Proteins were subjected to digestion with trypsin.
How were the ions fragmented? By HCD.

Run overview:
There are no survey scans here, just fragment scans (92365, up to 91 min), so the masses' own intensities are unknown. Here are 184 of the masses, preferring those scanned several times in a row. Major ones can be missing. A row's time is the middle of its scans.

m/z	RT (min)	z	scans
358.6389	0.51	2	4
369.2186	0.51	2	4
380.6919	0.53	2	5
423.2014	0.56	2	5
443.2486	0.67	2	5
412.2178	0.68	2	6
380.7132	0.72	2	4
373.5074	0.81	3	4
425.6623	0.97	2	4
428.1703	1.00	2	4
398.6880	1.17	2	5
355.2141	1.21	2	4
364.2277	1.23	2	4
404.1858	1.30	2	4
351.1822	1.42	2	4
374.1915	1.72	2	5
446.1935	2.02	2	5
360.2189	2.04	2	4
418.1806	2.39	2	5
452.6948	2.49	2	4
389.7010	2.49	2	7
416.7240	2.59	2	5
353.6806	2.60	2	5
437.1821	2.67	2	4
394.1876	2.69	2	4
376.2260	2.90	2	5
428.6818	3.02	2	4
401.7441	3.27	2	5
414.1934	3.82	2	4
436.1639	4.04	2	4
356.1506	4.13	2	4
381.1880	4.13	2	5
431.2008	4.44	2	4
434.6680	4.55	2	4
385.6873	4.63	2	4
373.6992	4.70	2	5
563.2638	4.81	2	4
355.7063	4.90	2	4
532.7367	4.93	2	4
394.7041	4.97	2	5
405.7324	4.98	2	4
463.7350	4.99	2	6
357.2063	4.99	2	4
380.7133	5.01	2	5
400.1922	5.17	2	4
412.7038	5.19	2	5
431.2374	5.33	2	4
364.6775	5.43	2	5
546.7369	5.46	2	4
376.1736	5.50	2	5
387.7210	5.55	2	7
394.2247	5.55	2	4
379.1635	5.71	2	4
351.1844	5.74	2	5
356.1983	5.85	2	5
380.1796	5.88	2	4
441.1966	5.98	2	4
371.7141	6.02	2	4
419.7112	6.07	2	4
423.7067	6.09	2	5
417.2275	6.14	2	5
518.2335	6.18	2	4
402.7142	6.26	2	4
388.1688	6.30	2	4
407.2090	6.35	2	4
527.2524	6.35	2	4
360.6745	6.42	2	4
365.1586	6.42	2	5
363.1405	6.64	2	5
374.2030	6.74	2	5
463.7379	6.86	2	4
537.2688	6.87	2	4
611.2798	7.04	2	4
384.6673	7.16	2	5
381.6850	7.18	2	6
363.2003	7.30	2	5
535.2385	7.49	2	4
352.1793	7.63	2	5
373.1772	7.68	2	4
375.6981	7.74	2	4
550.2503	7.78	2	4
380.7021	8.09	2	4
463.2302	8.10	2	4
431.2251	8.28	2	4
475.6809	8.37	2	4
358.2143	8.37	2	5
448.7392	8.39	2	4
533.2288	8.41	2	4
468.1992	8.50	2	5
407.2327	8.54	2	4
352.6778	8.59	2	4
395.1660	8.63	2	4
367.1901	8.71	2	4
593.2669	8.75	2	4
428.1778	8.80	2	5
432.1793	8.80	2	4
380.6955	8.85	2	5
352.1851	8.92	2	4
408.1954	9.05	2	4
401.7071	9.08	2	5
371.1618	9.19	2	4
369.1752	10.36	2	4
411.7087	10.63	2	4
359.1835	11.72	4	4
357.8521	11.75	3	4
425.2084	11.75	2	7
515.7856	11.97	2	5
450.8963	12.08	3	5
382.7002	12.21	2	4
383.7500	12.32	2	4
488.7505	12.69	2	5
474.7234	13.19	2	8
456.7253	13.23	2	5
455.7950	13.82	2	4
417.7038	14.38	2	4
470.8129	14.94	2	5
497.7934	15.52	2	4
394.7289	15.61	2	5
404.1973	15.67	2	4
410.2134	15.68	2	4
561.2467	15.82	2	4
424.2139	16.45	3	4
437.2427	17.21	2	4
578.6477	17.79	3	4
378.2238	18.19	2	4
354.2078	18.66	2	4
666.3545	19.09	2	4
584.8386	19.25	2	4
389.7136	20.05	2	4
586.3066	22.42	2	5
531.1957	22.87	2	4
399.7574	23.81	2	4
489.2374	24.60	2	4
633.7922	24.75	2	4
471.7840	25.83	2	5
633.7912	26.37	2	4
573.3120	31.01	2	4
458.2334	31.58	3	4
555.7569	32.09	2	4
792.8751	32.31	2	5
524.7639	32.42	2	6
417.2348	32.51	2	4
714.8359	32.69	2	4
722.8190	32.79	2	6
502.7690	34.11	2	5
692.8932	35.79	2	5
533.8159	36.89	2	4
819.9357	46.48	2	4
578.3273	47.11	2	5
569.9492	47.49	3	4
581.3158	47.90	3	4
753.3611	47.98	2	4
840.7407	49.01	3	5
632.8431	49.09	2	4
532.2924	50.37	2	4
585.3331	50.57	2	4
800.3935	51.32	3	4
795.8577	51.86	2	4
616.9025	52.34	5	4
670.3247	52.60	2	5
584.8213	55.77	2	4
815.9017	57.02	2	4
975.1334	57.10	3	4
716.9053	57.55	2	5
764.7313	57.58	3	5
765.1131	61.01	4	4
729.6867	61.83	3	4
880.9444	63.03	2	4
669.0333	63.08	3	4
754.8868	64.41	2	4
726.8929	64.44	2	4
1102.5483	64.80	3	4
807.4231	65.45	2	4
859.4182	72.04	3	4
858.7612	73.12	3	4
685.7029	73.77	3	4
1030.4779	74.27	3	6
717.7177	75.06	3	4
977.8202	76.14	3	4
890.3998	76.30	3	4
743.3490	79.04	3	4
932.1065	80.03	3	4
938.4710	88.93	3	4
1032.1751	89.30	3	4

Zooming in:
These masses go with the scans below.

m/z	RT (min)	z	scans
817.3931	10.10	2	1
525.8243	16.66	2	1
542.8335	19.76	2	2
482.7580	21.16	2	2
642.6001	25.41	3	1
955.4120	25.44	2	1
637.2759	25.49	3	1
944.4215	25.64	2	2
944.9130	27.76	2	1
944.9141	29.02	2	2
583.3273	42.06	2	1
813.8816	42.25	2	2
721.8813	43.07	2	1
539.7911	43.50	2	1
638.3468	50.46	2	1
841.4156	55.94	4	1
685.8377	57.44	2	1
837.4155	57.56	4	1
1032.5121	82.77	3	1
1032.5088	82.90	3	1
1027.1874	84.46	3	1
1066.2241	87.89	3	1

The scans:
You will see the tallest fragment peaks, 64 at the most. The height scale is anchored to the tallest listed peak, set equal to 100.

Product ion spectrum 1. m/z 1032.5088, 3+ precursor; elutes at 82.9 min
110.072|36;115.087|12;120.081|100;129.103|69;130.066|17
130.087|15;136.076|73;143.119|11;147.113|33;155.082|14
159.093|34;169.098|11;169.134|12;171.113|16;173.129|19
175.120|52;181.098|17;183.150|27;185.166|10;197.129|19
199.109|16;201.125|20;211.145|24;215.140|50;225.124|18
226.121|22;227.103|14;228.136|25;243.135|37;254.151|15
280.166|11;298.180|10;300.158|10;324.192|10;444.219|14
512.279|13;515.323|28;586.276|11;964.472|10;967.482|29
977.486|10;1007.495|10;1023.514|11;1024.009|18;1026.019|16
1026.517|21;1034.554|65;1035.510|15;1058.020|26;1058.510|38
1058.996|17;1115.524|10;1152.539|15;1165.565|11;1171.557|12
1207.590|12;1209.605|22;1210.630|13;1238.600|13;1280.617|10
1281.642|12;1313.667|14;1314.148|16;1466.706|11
Marked peaks:
175.120 y1 +R
1152.539 y9
1466.706 y11 +WK
1058.020 y17²⁺
1115.524 y18²⁺ +D
243.135 b2 +EI
225.124 b2-H2O
324.192 b3-H2O
215.140 a2
1026.517 prec-H2O³⁺
280.166 int. PTV-H2O
298.180 int. PTV
120.081 Imm-F
159.093 Imm-W
Match: EIVQPTVVDPASFM(+15.99)VWKDEAFEIWSR
Confidence: 0.90
Other contenders: none found

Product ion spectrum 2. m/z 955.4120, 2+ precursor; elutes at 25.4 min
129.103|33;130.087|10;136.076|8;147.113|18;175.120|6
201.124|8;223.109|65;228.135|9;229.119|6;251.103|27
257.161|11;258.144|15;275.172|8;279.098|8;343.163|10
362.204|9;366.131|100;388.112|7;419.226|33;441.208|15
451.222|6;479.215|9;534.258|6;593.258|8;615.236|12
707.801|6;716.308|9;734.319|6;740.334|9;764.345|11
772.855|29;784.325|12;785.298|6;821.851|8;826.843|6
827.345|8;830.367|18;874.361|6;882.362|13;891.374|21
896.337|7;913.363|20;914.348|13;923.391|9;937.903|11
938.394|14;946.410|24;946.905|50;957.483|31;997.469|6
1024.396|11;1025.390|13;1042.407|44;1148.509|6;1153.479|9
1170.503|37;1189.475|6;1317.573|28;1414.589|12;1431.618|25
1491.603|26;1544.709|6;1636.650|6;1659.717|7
Marked peaks:
147.113 y1 +K
275.172 y2 +Q
362.204 y3 +S
419.226 y4 +G
534.258 y5 +D
913.363 y8 +E(+21.98)NN
1042.407 y9 +E
1170.503 y10 +K
1317.573 y11 +F
1431.618 y12 +N
716.308 y12²⁺
1544.709 y13 +L
772.855 y13²⁺
1659.717 y14 +D
830.367 y14²⁺
251.103 b2 +SY
366.131 b3 +D
479.215 b4 +L
593.258 b5 +N
740.334 b6 +F
997.469 b8 +KE
1491.603 b12
882.362 b15²⁺ +GSQ
129.103 y1-H2O
130.087 y1-NH3
257.161 y2-H2O
258.144 y2-NH3
896.337 y8-NH3
1024.396 y9-H2O
1025.390 y9-NH3
1153.479 y10-NH3
1414.589 y12-NH3
707.801 y12-NH3²⁺
764.345 y13-NH3²⁺
821.851 y14-NH3²⁺
223.109 a2
451.222 a4
946.410 prec-H2O²⁺
946.905 prec-NH3²⁺
201.124 int. DL-CO
228.135 int. LN
229.119 int. DL
279.098 int. YD
343.163 int. DLN
136.076 Imm-Y
Match: SYDLNFKEENNDGSQK + a sodium ion in place of a proton (+21.982 Da) (site open)
Confidence: 0.90
Other contenders: none found

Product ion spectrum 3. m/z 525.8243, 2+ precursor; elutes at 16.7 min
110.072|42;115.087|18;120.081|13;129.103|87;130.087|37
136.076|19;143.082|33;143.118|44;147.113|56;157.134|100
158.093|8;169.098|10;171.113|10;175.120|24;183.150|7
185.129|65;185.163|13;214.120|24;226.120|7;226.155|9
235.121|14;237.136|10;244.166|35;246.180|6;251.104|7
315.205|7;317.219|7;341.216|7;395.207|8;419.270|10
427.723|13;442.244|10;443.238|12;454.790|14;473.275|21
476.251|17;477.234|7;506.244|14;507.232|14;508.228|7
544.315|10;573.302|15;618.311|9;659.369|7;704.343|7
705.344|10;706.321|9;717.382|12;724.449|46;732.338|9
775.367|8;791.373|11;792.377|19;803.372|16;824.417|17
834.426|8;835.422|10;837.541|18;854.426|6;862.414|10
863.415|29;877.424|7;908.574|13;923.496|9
Marked peaks:
147.113 y1 +K
244.166 y2 +P
724.449 y7
837.541 y8 +L
419.270 y8²⁺
908.574 y9 +A
454.790 y9²⁺
143.082 b2 +AA
214.120 b3 +A
129.103 y1-H2O
130.087 y1-NH3
226.155 y2-H2O
115.087 a2
Match: AAALGLRPGPK
Confidence: 0.99
Other contenders: none found

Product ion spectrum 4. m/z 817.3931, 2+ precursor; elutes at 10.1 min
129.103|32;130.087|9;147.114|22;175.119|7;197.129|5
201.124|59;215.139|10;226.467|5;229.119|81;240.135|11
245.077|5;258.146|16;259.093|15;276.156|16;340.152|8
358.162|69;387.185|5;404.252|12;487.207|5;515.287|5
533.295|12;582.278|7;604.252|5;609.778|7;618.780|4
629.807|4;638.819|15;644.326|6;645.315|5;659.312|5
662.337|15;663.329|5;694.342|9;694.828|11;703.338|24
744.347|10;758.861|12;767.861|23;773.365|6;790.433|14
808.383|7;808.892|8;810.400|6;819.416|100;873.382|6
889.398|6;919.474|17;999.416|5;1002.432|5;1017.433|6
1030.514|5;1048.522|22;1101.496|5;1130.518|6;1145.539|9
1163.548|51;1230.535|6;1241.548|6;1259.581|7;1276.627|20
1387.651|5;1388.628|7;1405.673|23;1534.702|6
Marked peaks:
147.114 y1 +K
276.156 y2 +E
404.252 y3 +K
533.295 y4 +E
662.337 y5 +E
790.433 y6 +K
919.474 y7 +E
1048.522 y8 +E
1163.548 y9 +D
582.278 y9²⁺
1276.627 y10 +I
638.819 y10²⁺
1405.673 y11 +E
703.338 y11²⁺
1534.702 y12 +E
767.861 y12²⁺
229.119 b2 +VE
358.162 b3 +E
1101.496 b9
1230.535 b10 +E
744.347 b12²⁺ +KE
129.103 y1-H2O
130.087 y1-NH3
258.146 y2-H2O
515.287 y4-H2O
644.326 y5-H2O
645.315 y5-NH3
1030.514 y8-H2O
1145.539 y9-H2O
629.807 y10-H2O²⁺
1387.651 y11-H2O
694.342 y11-H2O²⁺
694.828 y11-NH3²⁺
758.861 y12-H2O²⁺
340.152 b3-H2O
201.124 a2
808.383 prec-H2O²⁺
245.077 int. DE
259.093 int. EE
387.185 int. EEK
487.207 int. EEID
808.892 prec-H2O²⁺+i
Match: VEEIDEEKEEKEK
Confidence: 0.99
Other contenders: none found

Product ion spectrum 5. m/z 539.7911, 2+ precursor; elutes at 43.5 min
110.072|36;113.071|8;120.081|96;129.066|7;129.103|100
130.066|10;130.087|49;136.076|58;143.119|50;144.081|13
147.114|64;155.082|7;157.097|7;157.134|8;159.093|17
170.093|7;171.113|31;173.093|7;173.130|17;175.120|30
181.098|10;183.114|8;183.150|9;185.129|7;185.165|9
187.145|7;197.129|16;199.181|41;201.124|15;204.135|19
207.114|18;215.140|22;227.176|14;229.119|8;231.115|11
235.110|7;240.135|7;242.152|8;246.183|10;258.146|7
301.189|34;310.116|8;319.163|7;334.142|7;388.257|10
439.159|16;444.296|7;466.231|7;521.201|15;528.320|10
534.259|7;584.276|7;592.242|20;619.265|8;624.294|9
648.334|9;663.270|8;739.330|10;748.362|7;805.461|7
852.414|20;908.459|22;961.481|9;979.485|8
Marked peaks:
147.114 y1 +K
204.135 y2 +G
319.163 y3 +D
466.231 y4 +F
739.330 y7 +DSA
852.414 y8 +I
227.176 b2 +II
129.103 y1-H2O
130.087 y1-NH3
199.181 a2
334.142 int. AFD
120.081 Imm-F
Match: IIIDSAFDGK
Confidence: 0.95
Other contenders: none found

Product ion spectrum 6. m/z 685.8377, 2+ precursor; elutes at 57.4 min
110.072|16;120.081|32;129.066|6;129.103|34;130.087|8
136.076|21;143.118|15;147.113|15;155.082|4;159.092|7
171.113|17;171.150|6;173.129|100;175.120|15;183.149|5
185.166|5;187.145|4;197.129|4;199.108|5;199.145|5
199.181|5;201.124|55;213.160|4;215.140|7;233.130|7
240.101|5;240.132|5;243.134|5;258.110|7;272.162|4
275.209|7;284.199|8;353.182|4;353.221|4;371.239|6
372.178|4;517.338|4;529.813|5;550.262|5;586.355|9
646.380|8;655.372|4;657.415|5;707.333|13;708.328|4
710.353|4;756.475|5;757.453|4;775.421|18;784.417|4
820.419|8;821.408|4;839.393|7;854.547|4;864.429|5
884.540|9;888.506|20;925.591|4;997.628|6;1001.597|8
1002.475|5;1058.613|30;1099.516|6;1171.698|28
Marked peaks:
147.113 y1 +K
710.353 y6
839.393 y7 +E
1002.475 y8 +Y
1099.516 y9 +P
550.262 y9²⁺
171.113 b2 +GL
272.162 b3 +T
129.103 y1-H2O
130.087 y1-NH3
143.118 a2
120.081 Imm-F
136.076 Imm-Y
Match: GLTPYEFVEGMK
Confidence: 0.99
Other contenders: none found

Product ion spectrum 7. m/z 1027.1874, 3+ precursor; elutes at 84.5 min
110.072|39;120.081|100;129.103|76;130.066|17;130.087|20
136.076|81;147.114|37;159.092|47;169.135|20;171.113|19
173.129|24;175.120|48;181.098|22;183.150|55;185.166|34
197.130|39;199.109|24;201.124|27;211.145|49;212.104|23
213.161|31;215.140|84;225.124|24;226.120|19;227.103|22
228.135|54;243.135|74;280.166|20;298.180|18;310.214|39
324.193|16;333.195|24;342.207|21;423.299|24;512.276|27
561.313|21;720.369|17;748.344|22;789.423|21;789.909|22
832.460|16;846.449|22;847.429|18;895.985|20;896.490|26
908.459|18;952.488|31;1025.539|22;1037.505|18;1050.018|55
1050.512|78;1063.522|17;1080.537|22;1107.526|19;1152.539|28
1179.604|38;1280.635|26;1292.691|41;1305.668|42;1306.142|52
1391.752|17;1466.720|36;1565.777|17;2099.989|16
Compared with scan 1, this peptide measures about 15.96 Da lighter. The peaks in common include scan 1's b2, y1, y9 and y11. Shifted by that mass, divided by the ion's charge: that scan's y17²⁺ to 1050.018, y18²⁺ to 1107.526.
Marked peaks:
175.120 y1 +R
561.313 y4 +IWS
908.459 y7 +AFE
1037.505 y8 +E
1152.539 y9 +D
1280.635 y10 +K
1466.720 y11 +W
1565.777 y12 +V
1050.018 y17²⁺
1107.526 y18²⁺ +D
1305.668 y22²⁺
243.135 b2 +EI
342.207 b3 +V
225.124 b2-H2O
324.193 b3-H2O
215.140 a2
280.166 int. PTV-H2O
298.180 int. PTV
512.276 int. PTVVD
120.081 Imm-F
159.092 Imm-W
1050.512 y17²⁺+i
Match: EIVQPTVVDPASFMVWKDEAFEIWSR
Confidence: 0.90
Other contenders: none found

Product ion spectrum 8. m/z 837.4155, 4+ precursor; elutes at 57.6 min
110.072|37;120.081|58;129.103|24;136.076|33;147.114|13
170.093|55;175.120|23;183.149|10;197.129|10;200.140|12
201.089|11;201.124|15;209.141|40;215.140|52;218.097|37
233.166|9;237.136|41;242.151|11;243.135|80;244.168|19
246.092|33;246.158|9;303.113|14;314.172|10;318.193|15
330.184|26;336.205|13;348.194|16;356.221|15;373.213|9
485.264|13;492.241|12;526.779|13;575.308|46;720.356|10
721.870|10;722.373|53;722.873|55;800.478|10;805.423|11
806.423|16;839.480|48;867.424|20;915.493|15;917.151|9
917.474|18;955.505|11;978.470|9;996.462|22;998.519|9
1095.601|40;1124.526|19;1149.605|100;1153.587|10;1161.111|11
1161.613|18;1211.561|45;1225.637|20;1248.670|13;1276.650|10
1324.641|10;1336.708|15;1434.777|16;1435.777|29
Marked peaks:
175.120 y1 +R
915.493 y8
526.779 y9²⁺ +H
1149.605 y10 +P
575.308 y10²⁺
1248.670 y11 +V
805.423 y21³⁺
246.092 b2 +NM
303.113 b3 +G
218.097 a2
110.072 Imm-H
120.081 Imm-F
136.076 Imm-Y
Match: NMGYQNQPEHQAFAQLLQVPHDEAQAIIR
Confidence: 0.90
Other contenders: none found

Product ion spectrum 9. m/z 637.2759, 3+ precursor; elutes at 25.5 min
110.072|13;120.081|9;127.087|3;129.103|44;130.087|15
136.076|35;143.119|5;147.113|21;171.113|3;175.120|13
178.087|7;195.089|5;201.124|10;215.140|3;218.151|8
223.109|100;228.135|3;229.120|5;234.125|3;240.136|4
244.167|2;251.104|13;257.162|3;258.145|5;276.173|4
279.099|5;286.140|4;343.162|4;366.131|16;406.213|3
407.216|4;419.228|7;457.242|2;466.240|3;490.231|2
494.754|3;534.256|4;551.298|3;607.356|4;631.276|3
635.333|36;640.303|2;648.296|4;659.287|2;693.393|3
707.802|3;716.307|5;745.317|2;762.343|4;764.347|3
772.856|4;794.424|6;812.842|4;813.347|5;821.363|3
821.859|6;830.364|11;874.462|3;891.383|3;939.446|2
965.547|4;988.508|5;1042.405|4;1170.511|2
The same neutral mass as scan 2, at another charge and at about the same time. A modification may sit on another residue here, which would move the fragments between the two sites. The peaks in common include that scan's y1, y4, y5, y9, y10, y12²⁺, y13²⁺ and y14²⁺.
Marked peaks:
147.113 y1 +K
419.228 y4 +GSQ
534.256 y5 +D
648.296 y6 +N
762.343 y7 +N
891.383 y8 +E
1042.405 y9 +E(+21.98)
1170.511 y10 +K
659.287 y11²⁺ +F
716.307 y12²⁺ +N
772.856 y13²⁺ +L
830.364 y14²⁺ +D
251.104 b2 +SY
366.131 b3 +D
129.103 y1-H2O
130.087 y1-NH3
257.162 y2-H2O
258.145 y2-NH3
745.317 y7-NH3
707.802 y12-NH3²⁺
764.347 y13-NH3²⁺
821.363 y14-H2O²⁺
821.859 y14-NH3²⁺
223.109 a2
631.276 prec-H2O³⁺
201.124 int. DL-CO
228.135 int. LN
229.120 int. DL
276.173 int. FK
279.099 int. YD
343.162 int. DLN
490.231 int. DLNF
120.081 Imm-F
136.076 Imm-Y
Match: SYDLNFKEENNDGSQK, carrying a sodium ion in place of a proton (+21.982 Da) at an undetermined site
Confidence: 0.90
Other contenders: none found

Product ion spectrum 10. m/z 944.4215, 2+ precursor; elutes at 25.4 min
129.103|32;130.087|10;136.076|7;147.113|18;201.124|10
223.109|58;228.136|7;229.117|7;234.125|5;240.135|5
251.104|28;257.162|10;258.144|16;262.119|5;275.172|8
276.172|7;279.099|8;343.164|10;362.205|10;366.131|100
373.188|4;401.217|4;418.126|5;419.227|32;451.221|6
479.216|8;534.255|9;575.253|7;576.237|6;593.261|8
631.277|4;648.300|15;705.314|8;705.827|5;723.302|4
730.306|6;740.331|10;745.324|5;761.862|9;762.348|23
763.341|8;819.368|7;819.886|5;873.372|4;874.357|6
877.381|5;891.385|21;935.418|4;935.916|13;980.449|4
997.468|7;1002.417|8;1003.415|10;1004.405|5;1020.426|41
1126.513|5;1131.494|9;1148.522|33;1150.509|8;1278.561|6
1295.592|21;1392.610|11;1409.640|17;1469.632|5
Against scan 9, this peptide measures about 21.98 Da lighter. The peaks in common include scan 9's b2, b3, y1, y4, y5, y6, y7 and y8. Moved by the same mass, divided by the ion's charge: that scan's y9 to 1020.426, y10 to 1148.522, y12²⁺ to 705.314, y13²⁺ to 761.862, y14²⁺ to 819.368.
Marked peaks:
147.113 y1 +K
275.172 y2 +Q
362.205 y3 +S
419.227 y4 +G
534.255 y5 +D
648.300 y6 +N
762.348 y7 +N
891.385 y8 +E
1020.426 y9 +E
1148.522 y10 +K
1295.592 y11 +F
1409.640 y12 +N
705.314 y12²⁺
761.862 y13²⁺ +L
819.368 y14²⁺ +D
251.104 b2 +SY
366.131 b3 +D
479.216 b4 +L
593.261 b5 +N
740.331 b6 +F
997.468 b8 +KE
1126.513 b9 +E
1469.632 b12 +NND
129.103 y1-H2O
130.087 y1-NH3
257.162 y2-H2O
258.144 y2-NH3
401.217 y4-H2O
631.277 y6-NH3
873.372 y8-H2O
874.357 y8-NH3
1002.417 y9-H2O
1131.494 y10-NH3
1278.561 y11-NH3
1392.610 y12-NH3
575.253 b5-H2O
576.237 b5-NH3
723.302 b6-NH3
980.449 b8-NH3
223.109 a2
451.221 a4
935.418 prec-H2O²⁺
935.916 prec-NH3²⁺
201.124 int. DL-CO
228.136 int. LN
229.117 int. DL
234.125 int. NF-CO
262.119 int. NF
276.172 int. FK
279.099 int. YD
343.164 int. DLN
136.076 Imm-Y
1003.415 y9-H2O+i
Match: SYDLNFKEENNDGSQK
Confidence: 0.99
Other contenders: none found

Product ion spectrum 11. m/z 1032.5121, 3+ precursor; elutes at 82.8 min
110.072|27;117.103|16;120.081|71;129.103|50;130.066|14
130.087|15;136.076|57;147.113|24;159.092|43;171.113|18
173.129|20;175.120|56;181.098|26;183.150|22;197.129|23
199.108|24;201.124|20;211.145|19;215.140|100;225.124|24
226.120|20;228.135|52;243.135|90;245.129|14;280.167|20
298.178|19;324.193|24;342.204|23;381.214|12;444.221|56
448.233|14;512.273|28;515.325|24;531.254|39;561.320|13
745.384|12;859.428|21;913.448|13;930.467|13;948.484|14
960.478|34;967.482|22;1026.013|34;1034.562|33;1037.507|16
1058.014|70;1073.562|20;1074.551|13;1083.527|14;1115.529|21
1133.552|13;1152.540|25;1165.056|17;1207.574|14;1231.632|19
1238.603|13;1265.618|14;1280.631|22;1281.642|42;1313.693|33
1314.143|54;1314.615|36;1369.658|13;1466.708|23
Same precursor as scan 1 and at about the same time. Recurring here: scan 1's b2, y1, y9, y11, y17²⁺ and y18²⁺.
Marked peaks:
175.120 y1 +R
448.233 y3 +WS
561.320 y4 +I
1037.507 y8
1152.540 y9 +D
1280.631 y10 +K
1466.708 y11 +W
1058.014 y17²⁺
1115.529 y18²⁺ +D
1165.056 y19²⁺ +V
243.135 b2 +EI
342.204 b3 +V
245.129 y2-NH3
1026.013 y17-CH4SO²⁺
1083.527 y18-CH4SO²⁺
225.124 b2-H2O
324.193 b3-H2O
215.140 a2
280.167 int. PTV-H2O
298.178 int. PTV
512.273 int. PTVVD
120.081 Imm-F
159.092 Imm-W
Match: EIVQPTVVDPASFM(+15.99)VWKDEAFEIWSR
Confidence: 0.90
Other contenders: none found

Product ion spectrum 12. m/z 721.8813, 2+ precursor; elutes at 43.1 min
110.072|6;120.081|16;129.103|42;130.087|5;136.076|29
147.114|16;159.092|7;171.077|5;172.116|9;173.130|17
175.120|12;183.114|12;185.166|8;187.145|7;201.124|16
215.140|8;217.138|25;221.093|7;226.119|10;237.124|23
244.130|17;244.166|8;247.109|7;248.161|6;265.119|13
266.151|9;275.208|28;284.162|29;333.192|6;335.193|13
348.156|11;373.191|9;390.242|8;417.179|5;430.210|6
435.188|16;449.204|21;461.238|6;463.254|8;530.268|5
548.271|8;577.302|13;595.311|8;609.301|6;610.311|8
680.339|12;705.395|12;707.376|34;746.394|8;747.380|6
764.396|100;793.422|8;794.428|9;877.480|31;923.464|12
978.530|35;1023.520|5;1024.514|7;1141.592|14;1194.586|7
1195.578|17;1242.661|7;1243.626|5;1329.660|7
Marked peaks:
147.114 y1 +K
248.161 y2 +T
335.193 y3 +S
463.254 y4 +Q
707.376 y6 +PF
764.396 y7 +G
877.480 y8 +I
978.530 y9 +T
1141.592 y10 +Y
1329.660 y12 +ST
201.124 b2 +IS
129.103 y1-H2O
130.087 y1-NH3
183.114 b2-H2O
284.162 b3-H2O
548.271 b5-H2O
173.130 a2
187.145 int. TI-CO
215.140 int. TI
237.124 int. TY-CO
247.109 int. TY-H2O
265.119 int. TY
373.191 int. PFQ
430.210 int. GPFQ
120.081 Imm-F
136.076 Imm-Y
Match: ISTYTIGPFQSTK
Confidence: 0.99
Other contenders: none found

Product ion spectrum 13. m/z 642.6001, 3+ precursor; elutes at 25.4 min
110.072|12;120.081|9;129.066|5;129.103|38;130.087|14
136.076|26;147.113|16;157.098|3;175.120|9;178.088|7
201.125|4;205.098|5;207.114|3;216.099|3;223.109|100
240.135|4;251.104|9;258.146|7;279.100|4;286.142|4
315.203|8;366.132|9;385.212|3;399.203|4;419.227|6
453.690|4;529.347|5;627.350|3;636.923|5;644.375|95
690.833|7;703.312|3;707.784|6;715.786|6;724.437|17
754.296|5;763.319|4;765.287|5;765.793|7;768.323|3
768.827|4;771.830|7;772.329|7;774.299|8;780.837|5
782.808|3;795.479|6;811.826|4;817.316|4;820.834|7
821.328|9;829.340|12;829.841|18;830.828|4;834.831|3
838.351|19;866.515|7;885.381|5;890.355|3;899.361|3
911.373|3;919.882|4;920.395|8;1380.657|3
Marked peaks:
147.113 y1 +K
419.227 y4 +GSQ
780.837 y13²⁺
838.351 y14²⁺ +D
919.882 y15²⁺ +Y
251.104 b2 +SY
366.132 b3 +D
754.296 b12²⁺
782.808 b13²⁺ +G
890.355 b15²⁺ +SQ
129.103 y1-H2O
130.087 y1-NH3
258.146 y2-NH3
715.786 y12-NH3²⁺
771.830 y13-H2O²⁺
772.329 y13-NH3²⁺
829.340 y14-H2O²⁺
829.841 y14-NH3²⁺
911.373 y15-NH3²⁺
817.316 b14-H2O²⁺
223.109 a2
636.923 prec-NH3³⁺
216.099 int. SQ
279.100 int. YD
120.081 Imm-F
136.076 Imm-Y
Match: SYDLNFKEENNDGSQK plus a calcium ion in place of two protons (+37.947 Da), site not determined
Confidence: 0.40
Other contenders: none found

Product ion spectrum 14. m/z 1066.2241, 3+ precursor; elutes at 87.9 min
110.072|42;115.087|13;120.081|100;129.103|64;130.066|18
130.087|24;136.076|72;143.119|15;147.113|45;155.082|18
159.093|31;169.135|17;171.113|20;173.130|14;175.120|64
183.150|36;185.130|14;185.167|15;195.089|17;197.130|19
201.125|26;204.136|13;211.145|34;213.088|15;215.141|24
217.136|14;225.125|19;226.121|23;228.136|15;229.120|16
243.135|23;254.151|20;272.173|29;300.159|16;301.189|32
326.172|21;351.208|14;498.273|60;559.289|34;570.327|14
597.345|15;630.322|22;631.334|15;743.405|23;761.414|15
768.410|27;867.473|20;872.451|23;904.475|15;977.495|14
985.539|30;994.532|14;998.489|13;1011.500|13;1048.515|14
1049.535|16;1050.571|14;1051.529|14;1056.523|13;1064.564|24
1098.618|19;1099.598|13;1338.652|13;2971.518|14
Marked peaks:
175.120 y1 +R
272.173 y2 +P
559.289 y5 +GTE
630.322 y6 +A
872.451 y8 +EL
985.539 y9 +I
1098.618 y10 +L
215.141 b2 +TL
743.405 b7
597.345 y11-H2O²⁺
197.130 b2-H2O
998.489 b10-NH3
Match: TLTEALNSGQEVTAQEALELLIELAGTEPR
Confidence: 0.90
Other contenders: none found

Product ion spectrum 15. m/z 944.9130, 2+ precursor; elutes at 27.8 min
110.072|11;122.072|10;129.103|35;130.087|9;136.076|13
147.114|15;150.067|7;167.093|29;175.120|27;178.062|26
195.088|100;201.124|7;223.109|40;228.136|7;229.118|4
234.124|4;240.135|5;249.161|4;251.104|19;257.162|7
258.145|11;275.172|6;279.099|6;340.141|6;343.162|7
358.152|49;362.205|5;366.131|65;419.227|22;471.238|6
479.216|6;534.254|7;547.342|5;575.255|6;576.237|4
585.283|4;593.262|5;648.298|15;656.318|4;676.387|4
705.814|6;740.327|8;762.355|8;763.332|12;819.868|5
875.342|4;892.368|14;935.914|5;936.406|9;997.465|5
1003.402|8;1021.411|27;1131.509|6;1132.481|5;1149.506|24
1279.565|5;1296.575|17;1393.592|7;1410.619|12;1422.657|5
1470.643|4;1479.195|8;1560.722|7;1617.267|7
Compared with scan 10, this peptide measures about 0.98 Da heavier. The peaks in common include scan 10's b6, b8, y1, y2, y3, y4, y5 and y6. Moved by the same mass: that scan's y7 to 763.332, y8 to 892.368, y9 to 1021.411, y10 to 1149.506, y11 to 1296.575.
Marked peaks:
147.114 y1 +K
275.172 y2 +Q
362.205 y3 +S
419.227 y4 +G
534.254 y5 +D
648.298 y6 +N
763.332 y7 +N(+0.98)
892.368 y8 +E
1021.411 y9 +E
1149.506 y10 +K
575.255 y10²⁺
1296.575 y11 +F
1410.619 y12 +N
705.814 y12²⁺
762.355 y13²⁺ +L
819.868 y14²⁺ +D
251.104 b2 +SY
366.131 b3 +D
479.216 b4 +L
593.262 b5 +N
740.327 b6 +F
997.465 b8 +KE
129.103 y1-H2O
130.087 y1-NH3
257.162 y2-H2O
258.145 y2-NH3
875.342 y8-NH3
1003.402 y9-H2O
1132.481 y10-NH3
1393.592 y12-NH3
576.237 b5-NH3
223.109 a2
935.914 prec-H2O²⁺
936.406 prec-NH3²⁺
201.124 int. DL-CO
228.136 int. LN
229.118 int. DL
279.099 int. YD
343.162 int. DLN
136.076 Imm-Y
Match: SYDLNFKEEN(+0.98)NDGSQK
Confidence: 0.95
Other contenders: none found

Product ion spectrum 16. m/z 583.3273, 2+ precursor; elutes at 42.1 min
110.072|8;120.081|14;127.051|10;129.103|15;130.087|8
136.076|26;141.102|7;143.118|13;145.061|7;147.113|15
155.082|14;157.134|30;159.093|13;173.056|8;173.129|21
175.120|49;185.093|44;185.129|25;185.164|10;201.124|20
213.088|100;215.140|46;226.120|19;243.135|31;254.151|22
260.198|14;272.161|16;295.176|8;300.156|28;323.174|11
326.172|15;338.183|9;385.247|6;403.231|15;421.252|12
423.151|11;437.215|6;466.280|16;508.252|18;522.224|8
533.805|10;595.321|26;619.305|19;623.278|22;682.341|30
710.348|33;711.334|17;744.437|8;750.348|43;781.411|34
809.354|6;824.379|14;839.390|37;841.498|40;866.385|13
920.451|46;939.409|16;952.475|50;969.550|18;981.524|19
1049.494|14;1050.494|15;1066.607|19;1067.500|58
Marked peaks:
147.113 y1 +K
260.198 y2 +I
682.341 y6
781.411 y7 +V
981.524 y9 +SI
185.129 b2 +LA
272.161 b3 +S
385.247 b4 +I
129.103 y1-H2O
130.087 y1-NH3
254.151 b3-H2O
157.134 a2
136.076 Imm-Y
Match: LASIVGSYDIK
Confidence: 0.99
Other contenders: none found
Further peaks fit a co-eluting peptide: LEGIMTDIDR (2+), giving y1 175.120, b2 243.135, b3 300.156, y3 403.231, y5 619.305, y6 750.348, y8 920.451, y9 1049.494

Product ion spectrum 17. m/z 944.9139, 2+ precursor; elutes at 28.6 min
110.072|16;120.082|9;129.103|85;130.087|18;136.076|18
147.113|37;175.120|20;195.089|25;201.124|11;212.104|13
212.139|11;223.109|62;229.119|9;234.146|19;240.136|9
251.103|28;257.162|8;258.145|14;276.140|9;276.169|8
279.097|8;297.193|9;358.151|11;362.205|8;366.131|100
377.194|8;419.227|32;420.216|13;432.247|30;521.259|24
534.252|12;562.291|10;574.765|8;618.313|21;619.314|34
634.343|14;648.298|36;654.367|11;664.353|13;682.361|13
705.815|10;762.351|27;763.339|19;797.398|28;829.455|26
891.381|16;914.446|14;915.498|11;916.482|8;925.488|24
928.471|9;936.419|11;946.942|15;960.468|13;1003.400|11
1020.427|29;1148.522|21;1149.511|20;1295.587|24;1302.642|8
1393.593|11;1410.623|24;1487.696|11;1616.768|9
The same precursor as scan 15. A modification may sit on another residue here, which would move the fragments between the two sites. Shared peaks include scan 15's b3, y1, y3, y4, y5, y6, y12 and y12²⁺.
Marked peaks:
147.113 y1 +K
362.205 y3 +SQ
419.227 y4 +G
534.252 y5 +D
648.298 y6 +N
891.381 y8 +EN
1020.427 y9 +E
1148.522 y10 +K
574.765 y10²⁺
1295.587 y11 +F
1410.623 y12 +N(+0.98)
705.815 y12²⁺
251.103 b2 +SY
366.131 b3 +D
129.103 y1-H2O
130.087 y1-NH3
257.162 y2-H2O
258.145 y2-NH3
1003.400 y9-NH3
1393.593 y12-NH3
223.109 a2
201.124 int. DL-CO
229.119 int. DL
279.097 int. YD
120.082 Imm-F
136.076 Imm-Y
Match: SYDLN(+0.98)FKEENNDGSQK
Confidence: 0.98
Other contenders: none found

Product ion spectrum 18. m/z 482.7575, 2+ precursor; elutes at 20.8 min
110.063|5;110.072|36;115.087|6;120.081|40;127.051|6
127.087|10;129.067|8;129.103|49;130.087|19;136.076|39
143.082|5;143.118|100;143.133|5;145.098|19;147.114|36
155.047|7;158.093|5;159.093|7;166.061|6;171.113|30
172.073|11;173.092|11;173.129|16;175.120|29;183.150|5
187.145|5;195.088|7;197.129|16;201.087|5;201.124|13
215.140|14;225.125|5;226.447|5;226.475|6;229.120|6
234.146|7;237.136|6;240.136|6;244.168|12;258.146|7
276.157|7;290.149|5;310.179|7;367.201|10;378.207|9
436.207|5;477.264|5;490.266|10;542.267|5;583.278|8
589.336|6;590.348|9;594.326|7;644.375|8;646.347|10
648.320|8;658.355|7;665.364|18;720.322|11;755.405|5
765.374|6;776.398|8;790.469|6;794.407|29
Marked peaks:
147.114 y1 +K
310.179 y2 +Y
367.201 y3 +G
594.326 y5 +LN
665.364 y6 +A
794.407 y7 +E
171.113 b2 +AV
129.103 y1-H2O
130.087 y1-NH3
776.398 y7-H2O
143.118 a2
136.076 Imm-Y
Match: AVEALNGYK
Confidence: 0.99
Other contenders: none found

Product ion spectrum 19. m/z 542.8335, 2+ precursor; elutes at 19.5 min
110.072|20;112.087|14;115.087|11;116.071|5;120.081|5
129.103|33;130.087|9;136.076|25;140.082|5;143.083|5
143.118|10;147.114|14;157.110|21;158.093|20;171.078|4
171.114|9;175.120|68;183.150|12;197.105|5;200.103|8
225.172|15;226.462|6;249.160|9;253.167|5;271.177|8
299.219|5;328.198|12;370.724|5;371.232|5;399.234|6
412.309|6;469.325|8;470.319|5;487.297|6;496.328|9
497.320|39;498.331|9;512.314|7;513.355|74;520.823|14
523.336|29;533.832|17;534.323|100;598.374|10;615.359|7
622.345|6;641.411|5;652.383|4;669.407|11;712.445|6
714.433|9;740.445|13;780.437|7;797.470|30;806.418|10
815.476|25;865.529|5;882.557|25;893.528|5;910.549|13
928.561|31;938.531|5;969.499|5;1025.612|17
Marked peaks:
175.120 y1 +R
487.297 y5
615.359 y6 +Q
714.433 y7 +V
815.476 y8 +T
928.561 y9 +L
598.374 b5
669.407 b6 +A
740.445 b7 +A
370.724 b7²⁺
797.470 b8 +G
399.234 b8²⁺
910.549 b9 +L
157.110 y1-H2O
158.093 y1-NH3
271.177 y2-NH3
328.198 y3-NH3
253.167 b2-NH3
652.383 b6-NH3
780.437 b8-NH3
893.528 b9-NH3
641.411 a6
712.445 a7
882.557 a9
533.832 prec-H2O²⁺
534.323 prec-NH3²⁺
115.087 int. AA-CO
143.083 int. AA
143.118 int. GL-CO
171.114 int. GL
200.103 int. QA
112.087 Imm-R-NH3
Match: RLTVQAAGLR
Confidence: 0.99
Other contenders: none found

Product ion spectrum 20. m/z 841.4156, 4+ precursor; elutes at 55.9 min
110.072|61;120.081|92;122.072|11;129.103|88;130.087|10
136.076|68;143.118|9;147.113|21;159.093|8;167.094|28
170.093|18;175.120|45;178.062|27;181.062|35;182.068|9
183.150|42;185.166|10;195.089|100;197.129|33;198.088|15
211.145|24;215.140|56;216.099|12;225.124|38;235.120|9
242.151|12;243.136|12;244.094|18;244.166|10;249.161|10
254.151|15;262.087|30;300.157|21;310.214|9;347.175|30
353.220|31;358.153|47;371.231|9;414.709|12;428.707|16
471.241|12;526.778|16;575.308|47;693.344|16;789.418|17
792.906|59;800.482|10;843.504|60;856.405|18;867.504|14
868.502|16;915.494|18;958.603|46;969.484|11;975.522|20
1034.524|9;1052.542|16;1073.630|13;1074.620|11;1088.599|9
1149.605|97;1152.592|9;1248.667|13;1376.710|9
Relative to scan 8, this peptide measures about 16.00 Da heavier. Shared peaks include scan 8's y1, y8, y9²⁺, y10, y10²⁺ and y11. Moved by the same mass: scan 8's b2 to 262.087.
Marked peaks:
175.120 y1 +R
915.494 y8
1052.542 y9 +H
526.778 y9²⁺
1149.605 y10 +P
575.308 y10²⁺
1248.667 y11 +V
1376.710 y12 +Q
1034.524 y27³⁺
262.087 b2 +NM(+15.99)
198.088 b2-CH4SO
347.175 int. QAF
110.072 Imm-H
120.081 Imm-F
136.076 Imm-Y
Match: NM(+15.99)GYQNQPEHQAFAQLLQVPHDEAQAIIR
Confidence: 0.90
Other contenders: none found

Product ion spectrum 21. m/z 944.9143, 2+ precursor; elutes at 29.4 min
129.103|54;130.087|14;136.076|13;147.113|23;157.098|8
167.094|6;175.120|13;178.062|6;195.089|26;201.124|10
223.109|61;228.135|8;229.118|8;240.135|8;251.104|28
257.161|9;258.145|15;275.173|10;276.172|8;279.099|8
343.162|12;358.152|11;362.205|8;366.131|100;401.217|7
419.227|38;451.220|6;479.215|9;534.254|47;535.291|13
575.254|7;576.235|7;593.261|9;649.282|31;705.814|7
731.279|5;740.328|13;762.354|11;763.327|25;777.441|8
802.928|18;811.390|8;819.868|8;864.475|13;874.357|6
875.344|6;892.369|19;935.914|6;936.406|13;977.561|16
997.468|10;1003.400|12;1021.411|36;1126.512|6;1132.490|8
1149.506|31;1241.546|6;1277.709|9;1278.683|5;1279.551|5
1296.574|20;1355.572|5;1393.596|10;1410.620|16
Same precursor as scan 17. A modification may sit on another residue here, which would move the fragments between the two sites. The peaks in common include scan 17's b2, b3, y1, y3, y4, y5, y12 and y12²⁺.
Marked peaks:
147.113 y1 +K
275.173 y2 +Q
362.205 y3 +S
419.227 y4 +G
534.254 y5 +D
649.282 y6 +N(+0.98)
763.327 y7 +N
892.369 y8 +E
1021.411 y9 +E
1149.506 y10 +K
575.254 y10²⁺
1296.574 y11 +F
1410.620 y12 +N
705.814 y12²⁺
762.354 y13²⁺ +L
819.868 y14²⁺ +D
251.104 b2 +SY
366.131 b3 +D
479.215 b4 +L
593.261 b5 +N
740.328 b6 +F
997.468 b8 +KE
1126.512 b9 +E
1355.572 b11 +NN(+0.98)
129.103 y1-H2O
130.087 y1-NH3
257.161 y2-H2O
258.145 y2-NH3
401.217 y4-H2O
874.357 y8-H2O
875.344 y8-NH3
1003.400 y9-H2O
1132.490 y10-NH3
1279.551 y11-NH3
1393.596 y12-NH3
576.235 b5-NH3
223.109 a2
451.220 a4
935.914 prec-H2O²⁺
936.406 prec-NH3²⁺
201.124 int. DL-CO
228.135 int. LN
229.118 int. DL
276.172 int. FK
279.099 int. YD
343.162 int. DLN
136.076 Imm-Y
Match: SYDLNFKEENN(+0.98)DGSQK
Confidence: 0.98
Other contenders: none found

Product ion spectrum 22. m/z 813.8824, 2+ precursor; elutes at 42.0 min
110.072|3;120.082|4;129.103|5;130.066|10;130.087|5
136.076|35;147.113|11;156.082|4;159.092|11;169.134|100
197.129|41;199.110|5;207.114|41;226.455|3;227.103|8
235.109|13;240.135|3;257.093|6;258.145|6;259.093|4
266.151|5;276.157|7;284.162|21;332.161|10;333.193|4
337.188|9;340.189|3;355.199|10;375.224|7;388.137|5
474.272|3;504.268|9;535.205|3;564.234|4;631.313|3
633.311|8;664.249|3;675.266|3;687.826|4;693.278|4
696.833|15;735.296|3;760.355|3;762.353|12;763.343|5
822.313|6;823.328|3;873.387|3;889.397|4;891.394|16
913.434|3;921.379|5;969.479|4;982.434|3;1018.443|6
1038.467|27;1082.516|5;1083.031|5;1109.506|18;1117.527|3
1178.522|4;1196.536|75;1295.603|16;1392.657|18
Marked peaks:
147.113 y1 +K
375.224 y3 +EV
504.268 y4 +E
633.311 y5 +E
762.353 y6 +E
891.394 y7 +E
1038.467 y8 +F
1109.506 y9 +A
1196.536 y10 +S
1295.603 y11 +V
1392.657 y12 +P
696.833 y12²⁺
235.109 b2 +AY
332.161 b3 +P
129.103 y1-H2O
130.087 y1-NH3
873.387 y7-H2O
1178.522 y10-H2O
687.826 y12-H2O²⁺
207.114 a2
169.134 int. PV-CO
197.129 int. PV
240.135 int. VSA-H2O
258.145 int. VSA
259.093 int. EE
266.151 int. PVS-H2O
284.162 int. PVS
355.199 int. PVSA
388.137 int. EEE
535.205 int. FEEE
631.313 int. PVSAFE
120.082 Imm-F
136.076 Imm-Y
Match: AYPVSAFEEEEEVK
Confidence: 0.90
Other contenders: AYPVSAFEEEEVEK - 0.05

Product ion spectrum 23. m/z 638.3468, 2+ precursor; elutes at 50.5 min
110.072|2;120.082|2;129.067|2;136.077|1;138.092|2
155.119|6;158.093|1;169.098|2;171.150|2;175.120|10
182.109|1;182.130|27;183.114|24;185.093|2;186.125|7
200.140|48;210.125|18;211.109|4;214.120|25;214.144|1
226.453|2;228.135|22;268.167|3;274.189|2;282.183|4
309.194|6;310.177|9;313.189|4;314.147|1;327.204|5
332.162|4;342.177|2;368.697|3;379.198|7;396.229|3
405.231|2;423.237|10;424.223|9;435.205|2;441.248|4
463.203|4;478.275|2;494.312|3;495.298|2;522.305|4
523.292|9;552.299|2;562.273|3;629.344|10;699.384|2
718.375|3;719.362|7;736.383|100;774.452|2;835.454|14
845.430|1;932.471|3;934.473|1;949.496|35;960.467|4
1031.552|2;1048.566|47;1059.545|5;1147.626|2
Marked peaks:
175.120 y1 +R
274.189 y2 +V
405.231 y3 +M
552.299 y4 +F
736.383 y6 +PS
368.697 y6²⁺
835.454 y7 +V
949.496 y8 +N
1048.566 y9 +V
1147.626 y10 +V
228.135 b2 +QV
327.204 b3 +V
441.248 b4 +N
158.093 y1-NH3
718.375 y6-H2O
719.362 y6-NH3
932.471 y8-NH3
210.125 b2-H2O
211.109 b2-NH3
309.194 b3-H2O
310.177 b3-NH3
423.237 b4-H2O
424.223 b4-NH3
522.305 b5-H2O
523.292 b5-NH3
200.140 a2
629.344 prec-H2O²⁺
185.093 int. PS
186.125 int. VN-CO
214.120 int. VN
313.189 int. VVN
332.162 int. PSF
463.203 int. PSFM
562.273 int. PSFMV
120.082 Imm-F
Match: QVVNVPSFMVR
Confidence: 0.99
Other contenders: none found

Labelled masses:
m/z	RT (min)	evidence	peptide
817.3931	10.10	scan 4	VEEIDEEKEEKEK
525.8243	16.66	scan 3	AAALGLRPGPK
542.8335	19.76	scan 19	RLTVQAAGLR
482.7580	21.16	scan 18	AVEALNGYK
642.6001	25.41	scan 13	SYDLNFKEENNDGSQK and a calcium ion in place of two protons (+37.947 Da), position not fixed by the fragments (only a guess)
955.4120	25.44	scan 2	SYDLNFKEENNDGSQK plus a sodium ion in place of a proton (+21.982 Da), site not determined
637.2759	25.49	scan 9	SYDLNFKEENNDGSQK + a sodium ion in place of a proton (+21.982 Da) (site open)
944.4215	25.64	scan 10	SYDLNFKEENNDGSQK
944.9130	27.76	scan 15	SYDLNFKEEN(+0.98)NDGSQK
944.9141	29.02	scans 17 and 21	SYDLN(+0.98)FKEENNDGSQK
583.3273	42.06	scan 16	LASIVGSYDIK
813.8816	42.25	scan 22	AYPVSAFEEEEEVK
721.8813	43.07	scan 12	ISTYTIGPFQSTK
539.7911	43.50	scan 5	IIIDSAFDGK
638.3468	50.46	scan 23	QVVNVPSFMVR
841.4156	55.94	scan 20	NM(+15.99)GYQNQPEHQAFAQLLQVPHDEAQAIIR
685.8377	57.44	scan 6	GLTPYEFVEGMK
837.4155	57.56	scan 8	NMGYQNQPEHQAFAQLLQVPHDEAQAIIR
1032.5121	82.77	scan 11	EIVQPTVVDPASFM(+15.99)VWKDEAFEIWSR
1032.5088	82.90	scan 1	EIVQPTVVDPASFM(+15.99)VWKDEAFEIWSR
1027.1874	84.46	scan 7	EIVQPTVVDPASFMVWKDEAFEIWSR
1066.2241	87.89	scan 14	TLTEALNSGQEVTAQEALELLIELAGTEPR